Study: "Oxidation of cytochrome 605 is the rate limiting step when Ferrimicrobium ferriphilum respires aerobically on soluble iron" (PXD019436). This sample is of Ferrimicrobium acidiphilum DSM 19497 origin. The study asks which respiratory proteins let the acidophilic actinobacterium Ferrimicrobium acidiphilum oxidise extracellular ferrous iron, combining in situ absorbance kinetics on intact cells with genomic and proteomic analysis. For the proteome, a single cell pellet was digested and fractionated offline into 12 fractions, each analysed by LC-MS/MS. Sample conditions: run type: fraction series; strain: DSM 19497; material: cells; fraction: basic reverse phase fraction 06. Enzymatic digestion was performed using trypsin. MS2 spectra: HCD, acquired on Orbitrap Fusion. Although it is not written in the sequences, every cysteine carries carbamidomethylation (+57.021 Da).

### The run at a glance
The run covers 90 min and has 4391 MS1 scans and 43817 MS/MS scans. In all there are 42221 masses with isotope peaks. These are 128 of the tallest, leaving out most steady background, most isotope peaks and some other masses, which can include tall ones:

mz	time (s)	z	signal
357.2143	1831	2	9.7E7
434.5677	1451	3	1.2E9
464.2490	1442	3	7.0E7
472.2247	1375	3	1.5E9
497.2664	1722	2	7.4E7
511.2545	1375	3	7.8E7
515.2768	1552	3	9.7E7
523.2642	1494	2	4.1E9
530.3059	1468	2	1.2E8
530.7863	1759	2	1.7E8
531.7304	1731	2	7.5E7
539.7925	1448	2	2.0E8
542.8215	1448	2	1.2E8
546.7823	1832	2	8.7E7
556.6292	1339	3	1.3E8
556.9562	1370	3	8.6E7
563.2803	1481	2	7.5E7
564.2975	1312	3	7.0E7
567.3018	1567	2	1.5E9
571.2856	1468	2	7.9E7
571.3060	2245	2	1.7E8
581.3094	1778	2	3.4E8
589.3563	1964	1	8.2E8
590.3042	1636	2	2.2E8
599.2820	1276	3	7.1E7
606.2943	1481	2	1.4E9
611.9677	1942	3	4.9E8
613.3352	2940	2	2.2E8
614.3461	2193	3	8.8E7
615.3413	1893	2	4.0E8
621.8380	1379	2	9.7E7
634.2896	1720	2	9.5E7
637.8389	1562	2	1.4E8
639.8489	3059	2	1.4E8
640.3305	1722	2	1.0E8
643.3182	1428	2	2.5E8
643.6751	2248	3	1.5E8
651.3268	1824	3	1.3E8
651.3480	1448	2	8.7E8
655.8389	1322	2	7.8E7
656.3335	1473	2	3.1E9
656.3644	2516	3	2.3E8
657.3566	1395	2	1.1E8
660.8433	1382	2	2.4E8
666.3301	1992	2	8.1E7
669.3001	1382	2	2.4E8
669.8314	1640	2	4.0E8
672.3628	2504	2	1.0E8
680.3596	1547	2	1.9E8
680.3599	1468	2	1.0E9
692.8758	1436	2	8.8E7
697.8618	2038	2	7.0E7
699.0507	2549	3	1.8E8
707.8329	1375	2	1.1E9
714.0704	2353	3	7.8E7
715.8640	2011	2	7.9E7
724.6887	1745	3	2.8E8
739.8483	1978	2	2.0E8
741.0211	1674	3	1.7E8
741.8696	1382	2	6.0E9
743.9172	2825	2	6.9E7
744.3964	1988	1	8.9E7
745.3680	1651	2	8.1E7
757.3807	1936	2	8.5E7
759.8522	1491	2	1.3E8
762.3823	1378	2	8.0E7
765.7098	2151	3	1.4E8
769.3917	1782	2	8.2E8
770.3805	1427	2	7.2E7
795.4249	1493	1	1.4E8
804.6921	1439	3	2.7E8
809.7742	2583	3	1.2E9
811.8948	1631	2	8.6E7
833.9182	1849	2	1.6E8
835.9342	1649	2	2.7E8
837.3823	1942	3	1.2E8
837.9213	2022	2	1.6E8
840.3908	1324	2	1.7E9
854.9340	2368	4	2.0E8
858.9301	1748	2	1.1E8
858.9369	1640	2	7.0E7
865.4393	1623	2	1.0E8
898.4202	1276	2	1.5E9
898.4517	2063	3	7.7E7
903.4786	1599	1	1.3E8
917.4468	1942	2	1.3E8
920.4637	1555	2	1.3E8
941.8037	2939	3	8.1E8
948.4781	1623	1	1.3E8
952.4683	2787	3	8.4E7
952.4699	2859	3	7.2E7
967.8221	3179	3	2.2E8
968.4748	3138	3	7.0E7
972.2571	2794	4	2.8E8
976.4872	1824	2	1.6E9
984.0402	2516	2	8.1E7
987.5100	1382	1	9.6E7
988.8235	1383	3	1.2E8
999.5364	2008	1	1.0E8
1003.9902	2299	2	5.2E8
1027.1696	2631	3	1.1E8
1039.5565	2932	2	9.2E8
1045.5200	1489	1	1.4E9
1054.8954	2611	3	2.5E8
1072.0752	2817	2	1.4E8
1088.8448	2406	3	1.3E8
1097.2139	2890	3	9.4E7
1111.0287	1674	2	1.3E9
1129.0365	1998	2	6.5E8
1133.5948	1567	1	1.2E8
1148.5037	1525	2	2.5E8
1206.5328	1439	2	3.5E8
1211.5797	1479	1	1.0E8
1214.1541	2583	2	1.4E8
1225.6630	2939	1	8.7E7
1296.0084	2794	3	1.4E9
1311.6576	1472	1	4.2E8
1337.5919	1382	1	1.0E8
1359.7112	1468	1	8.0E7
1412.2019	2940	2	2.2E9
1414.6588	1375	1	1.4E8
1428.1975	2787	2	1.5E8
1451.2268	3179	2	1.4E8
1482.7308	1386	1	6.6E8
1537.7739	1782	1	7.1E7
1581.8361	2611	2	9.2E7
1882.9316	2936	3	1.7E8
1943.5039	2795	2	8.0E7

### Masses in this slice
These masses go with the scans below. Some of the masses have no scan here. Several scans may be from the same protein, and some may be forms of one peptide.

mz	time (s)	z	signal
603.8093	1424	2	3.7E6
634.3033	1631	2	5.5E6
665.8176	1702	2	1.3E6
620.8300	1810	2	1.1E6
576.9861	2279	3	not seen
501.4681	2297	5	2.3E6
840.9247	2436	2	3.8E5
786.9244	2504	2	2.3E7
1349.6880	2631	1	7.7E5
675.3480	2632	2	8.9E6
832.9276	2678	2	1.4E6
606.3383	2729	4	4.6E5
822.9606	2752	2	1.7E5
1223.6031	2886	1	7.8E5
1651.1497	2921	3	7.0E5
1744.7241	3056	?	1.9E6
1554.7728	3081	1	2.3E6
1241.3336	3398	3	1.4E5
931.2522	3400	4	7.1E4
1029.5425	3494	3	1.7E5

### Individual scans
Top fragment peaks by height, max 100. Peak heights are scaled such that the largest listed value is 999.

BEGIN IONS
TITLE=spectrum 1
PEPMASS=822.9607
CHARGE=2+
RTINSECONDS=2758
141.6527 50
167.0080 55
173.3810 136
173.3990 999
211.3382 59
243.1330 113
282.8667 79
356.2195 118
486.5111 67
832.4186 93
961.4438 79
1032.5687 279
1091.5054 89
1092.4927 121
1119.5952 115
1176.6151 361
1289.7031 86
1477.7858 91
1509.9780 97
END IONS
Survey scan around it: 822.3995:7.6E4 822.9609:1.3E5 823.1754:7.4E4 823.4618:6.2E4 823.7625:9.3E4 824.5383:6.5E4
Proposed peptide: LELIGSPIFCIVGAR, probability 0.90
Identified fragments: b2 = 243.1330; b3 = 356.2195; y9 = 1032.5687; y10 = 1119.5952; y11 = 1176.6151; y12 = 1289.7031

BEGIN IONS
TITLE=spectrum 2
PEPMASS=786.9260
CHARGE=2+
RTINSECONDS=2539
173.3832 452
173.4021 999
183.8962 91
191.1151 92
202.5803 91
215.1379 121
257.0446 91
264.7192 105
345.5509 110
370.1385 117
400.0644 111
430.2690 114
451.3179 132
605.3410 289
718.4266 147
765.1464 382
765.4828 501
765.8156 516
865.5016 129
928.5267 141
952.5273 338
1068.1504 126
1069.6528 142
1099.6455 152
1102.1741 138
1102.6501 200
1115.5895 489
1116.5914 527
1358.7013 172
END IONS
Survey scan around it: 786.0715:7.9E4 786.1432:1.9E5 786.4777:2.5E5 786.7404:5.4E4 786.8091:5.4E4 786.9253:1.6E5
Proposed peptide: LTSGVYSFLPLGYR, probability 0.90
Identified fragments: b2 = 215.1379; y5 = 605.3410; y6 = 718.4266; y7 = 865.5016; y8 = 952.5273; y9 = 1115.5895; y9+i = 1116.5914; y12 = 1358.7013

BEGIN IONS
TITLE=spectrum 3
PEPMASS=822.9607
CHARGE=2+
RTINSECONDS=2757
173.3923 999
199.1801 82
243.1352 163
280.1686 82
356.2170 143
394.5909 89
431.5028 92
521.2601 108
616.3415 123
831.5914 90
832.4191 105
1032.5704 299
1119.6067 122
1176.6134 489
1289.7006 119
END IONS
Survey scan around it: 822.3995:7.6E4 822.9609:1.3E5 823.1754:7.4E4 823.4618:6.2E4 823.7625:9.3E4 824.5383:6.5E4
The same precursor as scan 1 and at about the same time. Shared peaks include scan 1's b2, b3, y9, y10, y11 and y12.
Proposed peptide: LELIGSPIFCIVGAR, probability 0.90
Identified fragments: b2 = 243.1352; b3 = 356.2170; y9 = 1032.5704; y10 = 1119.6067; y11 = 1176.6134; y12 = 1289.7006

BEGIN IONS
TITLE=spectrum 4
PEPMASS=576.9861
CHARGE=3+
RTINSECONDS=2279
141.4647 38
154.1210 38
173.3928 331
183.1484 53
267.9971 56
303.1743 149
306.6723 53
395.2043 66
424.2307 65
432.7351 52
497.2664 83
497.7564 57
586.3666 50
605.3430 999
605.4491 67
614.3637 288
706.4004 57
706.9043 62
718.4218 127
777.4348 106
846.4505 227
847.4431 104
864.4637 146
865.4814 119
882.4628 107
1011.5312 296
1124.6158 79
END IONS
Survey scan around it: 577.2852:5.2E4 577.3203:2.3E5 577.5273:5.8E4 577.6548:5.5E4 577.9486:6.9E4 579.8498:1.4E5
Relative to scan 2, the neutral mass is about 156.10 Da heavier. Recurring here: that scan's y5, y6 and y7.
Proposed peptide: RLTSGVYSFLPLGYR, probability 0.90
Identified fragments: y5²⁺ = 303.1743; y3 = 395.2043; b8²⁺ = 432.7351; b9-H2O²⁺ = 497.2664; b9-NH3²⁺ = 497.7564; a6 = 586.3666; y5 = 605.3430; b6 = 614.3637; y6 = 718.4218; b7 = 777.4348; b8-H2O = 846.4505; b8-NH3 = 847.4431; b8 = 864.4637; y7 = 865.4814; b9 = 1011.5312; b10 = 1124.6158

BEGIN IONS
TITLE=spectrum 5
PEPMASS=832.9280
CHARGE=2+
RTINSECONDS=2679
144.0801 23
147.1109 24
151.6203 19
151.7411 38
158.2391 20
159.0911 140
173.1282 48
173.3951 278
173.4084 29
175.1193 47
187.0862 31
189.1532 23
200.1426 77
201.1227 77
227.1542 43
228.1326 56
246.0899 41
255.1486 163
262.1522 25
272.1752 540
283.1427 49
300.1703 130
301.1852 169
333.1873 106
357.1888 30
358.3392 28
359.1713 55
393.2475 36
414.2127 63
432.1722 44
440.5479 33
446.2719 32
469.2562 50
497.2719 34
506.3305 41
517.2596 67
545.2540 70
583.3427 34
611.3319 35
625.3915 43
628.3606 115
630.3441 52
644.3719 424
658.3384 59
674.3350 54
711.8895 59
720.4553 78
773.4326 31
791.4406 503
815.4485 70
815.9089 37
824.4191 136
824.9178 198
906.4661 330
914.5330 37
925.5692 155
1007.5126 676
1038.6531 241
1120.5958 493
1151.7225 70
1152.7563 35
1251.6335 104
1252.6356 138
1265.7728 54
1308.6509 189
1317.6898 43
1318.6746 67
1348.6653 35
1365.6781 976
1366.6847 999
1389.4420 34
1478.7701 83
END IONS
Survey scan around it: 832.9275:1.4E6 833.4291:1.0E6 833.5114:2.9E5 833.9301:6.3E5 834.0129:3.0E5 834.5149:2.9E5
Proposed peptide: WLGGMLTN[Deamidated]FPTIASR, probability 0.99
Identified fragments: imm. W = 159.0911; y1 = 175.1193; int LGG = 228.1326; int GGM = 246.0899; y2 = 262.1522; a2 = 272.1752; b2 = 300.1703; y3 = 333.1873; b3 = 357.1888; int LGGM = 359.1713; b4 = 414.2127; y4 = 446.2719; a5 = 517.2596; b5 = 545.2540; a6 = 630.3441; y6 = 644.3719; b6 = 658.3384; y13-H2O²⁺ = 674.3350; y7-H2O = 773.4326; y7 = 791.4406; p-NH3²⁺ = 824.4191; p-NH3²⁺+i = 824.9178; y8 = 906.4661; y9 = 1007.5126; y10 = 1120.5958; y11 = 1251.6335; y11+i = 1252.6356; y12 = 1308.6509; y13-NH3 = 1348.6653; y13 = 1365.6781; y13+i = 1366.6847; y14 = 1478.7701

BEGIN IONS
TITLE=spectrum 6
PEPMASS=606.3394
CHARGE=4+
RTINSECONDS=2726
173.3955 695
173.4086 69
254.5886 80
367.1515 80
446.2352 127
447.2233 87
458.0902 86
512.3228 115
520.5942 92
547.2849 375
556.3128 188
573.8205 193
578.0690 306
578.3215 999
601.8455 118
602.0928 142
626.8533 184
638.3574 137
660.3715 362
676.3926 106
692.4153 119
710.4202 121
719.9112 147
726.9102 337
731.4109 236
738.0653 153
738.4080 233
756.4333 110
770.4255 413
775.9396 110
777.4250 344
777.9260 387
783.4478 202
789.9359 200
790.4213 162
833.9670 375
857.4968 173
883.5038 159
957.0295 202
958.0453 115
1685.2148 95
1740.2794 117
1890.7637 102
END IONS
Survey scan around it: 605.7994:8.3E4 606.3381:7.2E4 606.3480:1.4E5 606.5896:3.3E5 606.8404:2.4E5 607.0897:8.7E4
Proposed peptide: LPDALFVIDTVKEHLALTEAAR, probability 0.99
Identified fragments: y4 = 446.2352; int DALF = 447.2233; y5 = 547.2849; y15³⁺ = 556.3128; y21⁴⁺ = 578.0690; p-H2O⁴⁺ = 601.8455; p-NH3⁴⁺ = 602.0928; y17³⁺ = 638.3574; y6 = 660.3715; y13²⁺ = 719.9112; y7 = 731.4109; y20³⁺ = 738.0653; b7 = 756.4333; y21³⁺ = 770.4255; y14²⁺ = 777.4250; y14²⁺+i = 777.9260; b14²⁺ = 789.9359; y15²⁺ = 833.9670; y16²⁺ = 883.5038; y17²⁺ = 957.0295

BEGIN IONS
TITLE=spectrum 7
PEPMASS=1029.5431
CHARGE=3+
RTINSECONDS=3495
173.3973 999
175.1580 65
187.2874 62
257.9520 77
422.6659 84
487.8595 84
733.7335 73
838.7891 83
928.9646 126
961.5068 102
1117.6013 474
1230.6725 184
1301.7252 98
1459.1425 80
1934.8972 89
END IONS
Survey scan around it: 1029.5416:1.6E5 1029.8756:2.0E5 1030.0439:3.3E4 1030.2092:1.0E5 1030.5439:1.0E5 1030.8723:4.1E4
Proposed peptide: TYSTPNAPGIESAIAALQALGVDVEIGGMLK, probability 0.60
Identified fragments: y9 = 961.5068; y11 = 1117.6013; y12 = 1230.6725; y13 = 1301.7252

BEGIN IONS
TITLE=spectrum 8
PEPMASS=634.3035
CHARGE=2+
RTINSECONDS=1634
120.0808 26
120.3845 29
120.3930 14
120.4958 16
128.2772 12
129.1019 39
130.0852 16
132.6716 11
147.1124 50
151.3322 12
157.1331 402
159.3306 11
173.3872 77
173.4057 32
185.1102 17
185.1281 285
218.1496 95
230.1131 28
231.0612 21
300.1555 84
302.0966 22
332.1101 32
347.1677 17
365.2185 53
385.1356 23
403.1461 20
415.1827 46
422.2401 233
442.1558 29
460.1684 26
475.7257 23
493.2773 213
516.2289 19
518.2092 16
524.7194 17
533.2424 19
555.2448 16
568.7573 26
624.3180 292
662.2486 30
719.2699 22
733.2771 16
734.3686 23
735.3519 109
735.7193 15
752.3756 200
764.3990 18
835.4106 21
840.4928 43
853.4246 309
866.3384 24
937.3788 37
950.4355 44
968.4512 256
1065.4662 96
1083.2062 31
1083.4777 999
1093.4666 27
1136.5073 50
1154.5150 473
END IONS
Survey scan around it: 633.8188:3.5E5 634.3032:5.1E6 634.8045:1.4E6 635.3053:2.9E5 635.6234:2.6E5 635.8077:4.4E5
Proposed peptide: LADDTQMAGFAK, probability 0.99
Identified fragments: imm. F = 120.0808; y1-H2O = 129.1019; y1-NH3 = 130.0852; y1 = 147.1124; a2 = 157.1331; b2 = 185.1281; y2 = 218.1496; int TQ = 230.1131; int DD = 231.0612; b3 = 300.1555; int ADD = 302.0966; int DDT = 332.1101; y3 = 365.2185; int ADDT = 403.1461; b4 = 415.1827; y4 = 422.2401; int DDTQ = 460.1684; y9-H2O²⁺ = 475.7257; y5 = 493.2773; b5 = 516.2289; y10-H2O²⁺ = 533.2424; y11-H2O²⁺ = 568.7573; y6 = 624.3180; y7-NH3 = 735.3519; y7 = 752.3756; y8-H2O = 835.4106; y8 = 853.4246; y9-H2O = 950.4355; y9 = 968.4512; y10-H2O = 1065.4662; y10 = 1083.4777; y11-H2O = 1136.5073; y11 = 1154.5150

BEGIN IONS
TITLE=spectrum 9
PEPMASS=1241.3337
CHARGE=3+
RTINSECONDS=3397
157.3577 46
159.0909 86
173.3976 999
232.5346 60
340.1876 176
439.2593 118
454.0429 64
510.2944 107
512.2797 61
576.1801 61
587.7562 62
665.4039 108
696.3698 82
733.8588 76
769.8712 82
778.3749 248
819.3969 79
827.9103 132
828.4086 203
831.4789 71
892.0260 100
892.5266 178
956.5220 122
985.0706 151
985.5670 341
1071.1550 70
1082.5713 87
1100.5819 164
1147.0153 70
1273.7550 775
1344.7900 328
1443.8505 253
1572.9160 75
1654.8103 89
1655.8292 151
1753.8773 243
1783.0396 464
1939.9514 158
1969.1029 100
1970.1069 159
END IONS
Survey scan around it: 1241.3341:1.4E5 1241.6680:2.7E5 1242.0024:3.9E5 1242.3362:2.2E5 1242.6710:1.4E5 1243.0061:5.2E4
Proposed peptide: VPAVVAQQYGSPDGDAVVWPLEVAPFVVSIVGVGATK, probability 0.90
Identified fragments: imm. W = 159.0909; int PLE = 340.1876; int PLEV = 439.2593; int PLEVA = 510.2944; b7 = 665.4039; y9 = 831.4789; y18²⁺ = 892.0260; y18²⁺+i = 892.5266; b9 = 956.5220; y19²⁺ = 985.0706; y19²⁺+i = 985.5670; b11-H2O = 1082.5713; b11 = 1100.5819; y13 = 1273.7550; y14 = 1344.7900; y15 = 1443.8505; y16 = 1572.9160; b17 = 1654.8103; b18 = 1753.8773; y18 = 1783.0396; b19 = 1939.9514; y19 = 1969.1029; y19+i = 1970.1069

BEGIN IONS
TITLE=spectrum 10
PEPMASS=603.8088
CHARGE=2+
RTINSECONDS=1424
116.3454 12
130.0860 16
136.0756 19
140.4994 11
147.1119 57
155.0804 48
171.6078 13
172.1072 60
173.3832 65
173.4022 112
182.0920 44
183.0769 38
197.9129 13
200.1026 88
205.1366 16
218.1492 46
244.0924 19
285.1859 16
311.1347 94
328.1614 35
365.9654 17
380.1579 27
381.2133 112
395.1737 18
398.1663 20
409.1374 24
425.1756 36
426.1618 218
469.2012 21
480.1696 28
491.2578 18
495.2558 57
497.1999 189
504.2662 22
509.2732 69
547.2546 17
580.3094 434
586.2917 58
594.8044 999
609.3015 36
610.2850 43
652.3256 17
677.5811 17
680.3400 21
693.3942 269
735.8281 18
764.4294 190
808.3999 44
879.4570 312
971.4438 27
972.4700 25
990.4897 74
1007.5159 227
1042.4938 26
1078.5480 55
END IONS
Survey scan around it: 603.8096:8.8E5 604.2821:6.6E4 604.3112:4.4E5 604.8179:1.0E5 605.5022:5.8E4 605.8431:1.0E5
Proposed peptide: QAQDAIAQYAK, probability 0.99
Identified fragments: y1-NH3 = 130.0860; imm. Y = 136.0756; y1 = 147.1119; a2 = 172.1072; b2-H2O = 182.0920; b2-NH3 = 183.0769; b2 = 200.1026; y2 = 218.1492; int QD = 244.0924; b3-NH3 = 311.1347; b3 = 328.1614; y3 = 381.2133; b4-H2O = 425.1756; b4-NH3 = 426.1618; y4-H2O = 491.2578; y9-H2O²⁺ = 495.2558; b5-NH3 = 497.1999; y9²⁺ = 504.2662; y4 = 509.2732; y5 = 580.3094; p-H2O²⁺ = 594.8044; b6-H2O = 609.3015; b6-NH3 = 610.2850; b7-H2O = 680.3400; y6 = 693.3942; y7 = 764.4294; b8-H2O = 808.3999; y8 = 879.4570; y9-NH3 = 990.4897; y9 = 1007.5159; b10-H2O = 1042.4938; y10 = 1078.5480

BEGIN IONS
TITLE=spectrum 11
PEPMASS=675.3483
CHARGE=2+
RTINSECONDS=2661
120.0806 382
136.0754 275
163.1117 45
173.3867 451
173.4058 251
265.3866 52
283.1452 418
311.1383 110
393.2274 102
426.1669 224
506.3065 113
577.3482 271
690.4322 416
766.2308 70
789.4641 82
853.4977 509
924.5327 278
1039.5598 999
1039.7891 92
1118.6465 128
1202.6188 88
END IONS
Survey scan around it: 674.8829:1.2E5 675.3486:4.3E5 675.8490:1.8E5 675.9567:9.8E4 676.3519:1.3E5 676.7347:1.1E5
Proposed peptide: FYDAYLAIFAR, probability 0.99
Identified fragments: imm. F = 120.0806; imm. Y = 136.0754; a2 = 283.1452; b2 = 311.1383; y3 = 393.2274; b3 = 426.1669; y4 = 506.3065; y5 = 577.3482; y6 = 690.4322; y7 = 853.4977; y8 = 924.5327; y9 = 1039.5598; y10 = 1202.6188

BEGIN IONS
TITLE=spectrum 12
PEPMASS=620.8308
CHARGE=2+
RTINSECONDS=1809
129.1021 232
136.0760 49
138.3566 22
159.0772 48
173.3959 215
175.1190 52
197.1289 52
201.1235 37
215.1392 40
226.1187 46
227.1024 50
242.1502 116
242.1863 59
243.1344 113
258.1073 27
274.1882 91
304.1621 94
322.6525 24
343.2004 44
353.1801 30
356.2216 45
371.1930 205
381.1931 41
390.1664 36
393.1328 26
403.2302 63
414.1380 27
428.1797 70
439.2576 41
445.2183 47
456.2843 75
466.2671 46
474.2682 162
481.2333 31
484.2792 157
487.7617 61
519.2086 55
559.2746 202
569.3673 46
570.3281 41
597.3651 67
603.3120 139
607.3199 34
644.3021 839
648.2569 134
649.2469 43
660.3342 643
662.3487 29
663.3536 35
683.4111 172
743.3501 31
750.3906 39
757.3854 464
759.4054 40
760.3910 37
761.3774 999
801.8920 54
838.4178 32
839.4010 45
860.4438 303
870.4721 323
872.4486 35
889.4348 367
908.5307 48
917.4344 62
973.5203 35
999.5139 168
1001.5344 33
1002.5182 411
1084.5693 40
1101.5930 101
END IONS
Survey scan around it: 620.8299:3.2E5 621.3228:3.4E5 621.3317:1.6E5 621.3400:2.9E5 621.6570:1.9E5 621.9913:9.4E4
Proposed peptide: GALEILPQDER, probability 0.99
Identified fragments: y1 = 175.1190; b3 = 242.1502; y2 = 304.1621; y5²⁺ = 322.6525; a4 = 343.2004; b4-H2O = 353.1801; int LEI = 356.2216; b4 = 371.1930; a5 = 456.2843; b5-H2O = 466.2671; b5 = 484.2792; a6 = 569.3673; b6 = 597.3651; y5 = 644.3021; y6 = 757.3854; y7 = 870.4721; y8 = 999.5139

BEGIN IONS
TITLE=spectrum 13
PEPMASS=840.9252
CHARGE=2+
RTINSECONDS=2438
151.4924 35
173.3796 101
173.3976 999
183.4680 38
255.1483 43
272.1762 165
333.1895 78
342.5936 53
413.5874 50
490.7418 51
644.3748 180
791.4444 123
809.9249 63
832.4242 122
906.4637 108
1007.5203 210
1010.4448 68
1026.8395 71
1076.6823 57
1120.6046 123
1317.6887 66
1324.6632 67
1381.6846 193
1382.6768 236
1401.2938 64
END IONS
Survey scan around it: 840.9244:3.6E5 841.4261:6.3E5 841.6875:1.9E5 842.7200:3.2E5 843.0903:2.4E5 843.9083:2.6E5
Compared with scan 5, this peptide measures about 15.99 Da heavier. The peaks in common include scan 5's y3, y6, y7, y8, y9 and y10. Moved by the same mass: scan 5's y12 to 1324.6632, y13 to 1381.6846.
Proposed peptide: WLGGM[Oxidation]LTN[Deamidated]FPTIASR, probability 0.99
Identified fragments: a2 = 272.1762; y3 = 333.1895; y6 = 644.3748; y7 = 791.4444; y8 = 906.4637; y9 = 1007.5203; y10 = 1120.6046; y13-CH4SO = 1317.6887; y12 = 1324.6632; y13 = 1381.6846; y13+i = 1382.6768

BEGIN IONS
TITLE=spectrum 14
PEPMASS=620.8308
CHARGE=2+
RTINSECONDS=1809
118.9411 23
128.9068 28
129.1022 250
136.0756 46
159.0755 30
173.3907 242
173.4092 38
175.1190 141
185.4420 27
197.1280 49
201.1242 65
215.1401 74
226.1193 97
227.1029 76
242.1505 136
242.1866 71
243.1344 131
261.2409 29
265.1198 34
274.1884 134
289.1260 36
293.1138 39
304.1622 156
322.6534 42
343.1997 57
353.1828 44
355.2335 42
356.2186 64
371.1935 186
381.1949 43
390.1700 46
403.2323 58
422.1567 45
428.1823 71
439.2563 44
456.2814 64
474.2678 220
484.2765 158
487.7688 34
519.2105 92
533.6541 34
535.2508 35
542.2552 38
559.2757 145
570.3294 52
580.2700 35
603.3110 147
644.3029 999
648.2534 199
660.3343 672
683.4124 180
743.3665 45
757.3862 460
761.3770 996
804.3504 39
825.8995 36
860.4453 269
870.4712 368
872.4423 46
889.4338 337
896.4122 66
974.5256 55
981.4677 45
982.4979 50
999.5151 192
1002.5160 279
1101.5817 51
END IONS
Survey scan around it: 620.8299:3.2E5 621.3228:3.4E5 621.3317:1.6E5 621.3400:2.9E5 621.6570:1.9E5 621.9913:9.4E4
Same precursor as scan 12 and at about the same time. The peaks in common include scan 12's b5, y1, y2, y5, y5²⁺, y6, y7 and y8.
Proposed peptide: GALEILPQDER, probability 0.99
Identified fragments: y1 = 175.1190; b3 = 242.1505; y2 = 304.1622; y5²⁺ = 322.6534; a4 = 343.1997; b4-H2O = 353.1828; int LEI = 356.2186; b4 = 371.1935; a5 = 456.2814; b5 = 484.2765; y5 = 644.3029; y6 = 757.3862; y7 = 870.4712; y8 = 999.5151

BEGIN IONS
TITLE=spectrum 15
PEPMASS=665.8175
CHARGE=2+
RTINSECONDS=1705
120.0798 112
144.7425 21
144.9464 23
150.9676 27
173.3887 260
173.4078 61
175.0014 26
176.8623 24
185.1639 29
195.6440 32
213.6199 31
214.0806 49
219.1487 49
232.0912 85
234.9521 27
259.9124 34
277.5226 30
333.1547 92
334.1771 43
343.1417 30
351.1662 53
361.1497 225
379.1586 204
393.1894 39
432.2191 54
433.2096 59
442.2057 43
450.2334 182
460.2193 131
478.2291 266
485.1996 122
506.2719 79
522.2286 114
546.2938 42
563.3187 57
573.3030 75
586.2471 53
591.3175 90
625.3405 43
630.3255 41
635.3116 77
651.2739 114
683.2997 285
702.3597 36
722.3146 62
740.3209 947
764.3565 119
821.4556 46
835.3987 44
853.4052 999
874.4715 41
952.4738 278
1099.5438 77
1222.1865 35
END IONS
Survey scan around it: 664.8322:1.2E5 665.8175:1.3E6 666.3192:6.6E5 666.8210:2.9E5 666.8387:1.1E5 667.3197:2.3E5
Proposed peptide: SGSFVLGPTHEEA, probability 0.99
Identified fragments: imm. F = 120.0798; b3-H2O = 214.0806; b3 = 232.0912; int SFV = 334.1771; a4 = 351.1662; b4-H2O = 361.1497; b4 = 379.1586; int GPTH = 393.1894; a5 = 450.2334; b5-H2O = 460.2193; b5 = 478.2291; y4 = 485.1996; a6 = 563.3187; b6-H2O = 573.3030; y5 = 586.2471; b6 = 591.3175; b7-H2O = 630.3255; y6 = 683.2997; y7-H2O = 722.3146; y7 = 740.3209; y8-H2O = 835.3987; y8 = 853.4052; y9 = 952.4738; y10 = 1099.5438

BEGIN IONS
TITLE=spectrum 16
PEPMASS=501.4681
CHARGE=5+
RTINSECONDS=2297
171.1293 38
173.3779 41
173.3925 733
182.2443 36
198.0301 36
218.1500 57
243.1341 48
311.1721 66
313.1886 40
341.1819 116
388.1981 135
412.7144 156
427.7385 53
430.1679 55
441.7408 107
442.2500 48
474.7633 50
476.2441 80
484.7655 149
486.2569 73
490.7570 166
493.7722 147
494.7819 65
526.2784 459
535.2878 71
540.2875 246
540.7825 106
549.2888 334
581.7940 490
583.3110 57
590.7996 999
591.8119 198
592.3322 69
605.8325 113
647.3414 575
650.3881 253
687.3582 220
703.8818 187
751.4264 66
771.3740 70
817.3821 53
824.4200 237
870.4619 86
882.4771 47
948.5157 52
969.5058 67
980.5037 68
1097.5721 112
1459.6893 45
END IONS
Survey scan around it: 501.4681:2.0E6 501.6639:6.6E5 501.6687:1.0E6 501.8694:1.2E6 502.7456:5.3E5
Proposed peptide: PDKPLVTMSQLLEAGVHFGHQAK, probability 0.99
Identified fragments: y2 = 218.1500; int LE = 243.1341; a3 = 313.1886; b3 = 341.1819; y7²⁺ = 412.7144; b8²⁺ = 441.7408; b9-H2O²⁺ = 476.2441; y9²⁺ = 490.7570; y10²⁺ = 526.2784; y5 = 540.2875; b10-NH3²⁺ = 540.7825; b10²⁺ = 549.2888; y11-H2O²⁺ = 581.7940; y11²⁺ = 590.7996; b11²⁺ = 605.8325; y12²⁺ = 647.3414; b6 = 650.3881; y6 = 687.3582; y13²⁺ = 703.8818; b7 = 751.4264; y7 = 824.4200; b8 = 882.4771; b9 = 969.5058; y9 = 980.5037; b10 = 1097.5721

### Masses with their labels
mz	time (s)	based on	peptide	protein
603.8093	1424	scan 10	QAQDAIAQYAK	rpsB
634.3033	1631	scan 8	LADDTQMAGFAK	proS
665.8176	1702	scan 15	SGSFVLGPTHEEA	proS
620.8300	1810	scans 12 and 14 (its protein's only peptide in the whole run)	GALEILPQDER	sigK (rests on one peptide)
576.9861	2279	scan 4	RLTSGVYSFLPLGYR	proS
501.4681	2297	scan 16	PDKPLVTMSQLLEAGVHFGHQAK	rpsB
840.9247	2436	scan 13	WLGGM[Oxidation]LTN[Deamidated]FPTIASR	rpsB
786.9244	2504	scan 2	LTSGVYSFLPLGYR	proS
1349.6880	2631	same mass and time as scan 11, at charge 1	FYDAYLAIFAR	proS
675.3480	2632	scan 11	FYDAYLAIFAR	proS
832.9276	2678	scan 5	WLGGMLTN[Deamidated]FPTIASR	rpsB
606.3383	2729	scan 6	LPDALFVIDTVKEHLALTEAAR	rpsB
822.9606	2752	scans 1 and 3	LELIGSPIFCIVGAR	proS
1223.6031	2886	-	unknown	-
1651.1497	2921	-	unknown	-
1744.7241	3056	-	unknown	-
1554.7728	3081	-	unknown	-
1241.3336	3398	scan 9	VPAVVAQQYGSPDGDAVVWPLEVAPFVVSIVGVGATK	proS
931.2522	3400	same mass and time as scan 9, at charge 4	VPAVVAQQYGSPDGDAVVWPLEVAPFVVSIVGVGATK	proS
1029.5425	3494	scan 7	TYSTPNAPGIESAIAALQALGVDVEIGGMLK (uncertain)	proS, if the peptide is right

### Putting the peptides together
- Scans 1, 2, 3, 4, 8, 9, 11 and 15: 7 peptides of Proline--tRNA ligase (proS, A0A0D8FWE4). These scans cover residues 34-48, 100-112, 176-186, 313-324, 443-479 and 517-531 of its 572 residues. Scan 7 may belong here too.
- Scans 5, 6, 10, 13 and 16: 4 peptides of Small ribosomal subunit protein uS2 (rpsB, A0A0D8FWS9). These scans cover residues 2-24, 78-88, 99-113 and 160-181 of its 245 residues.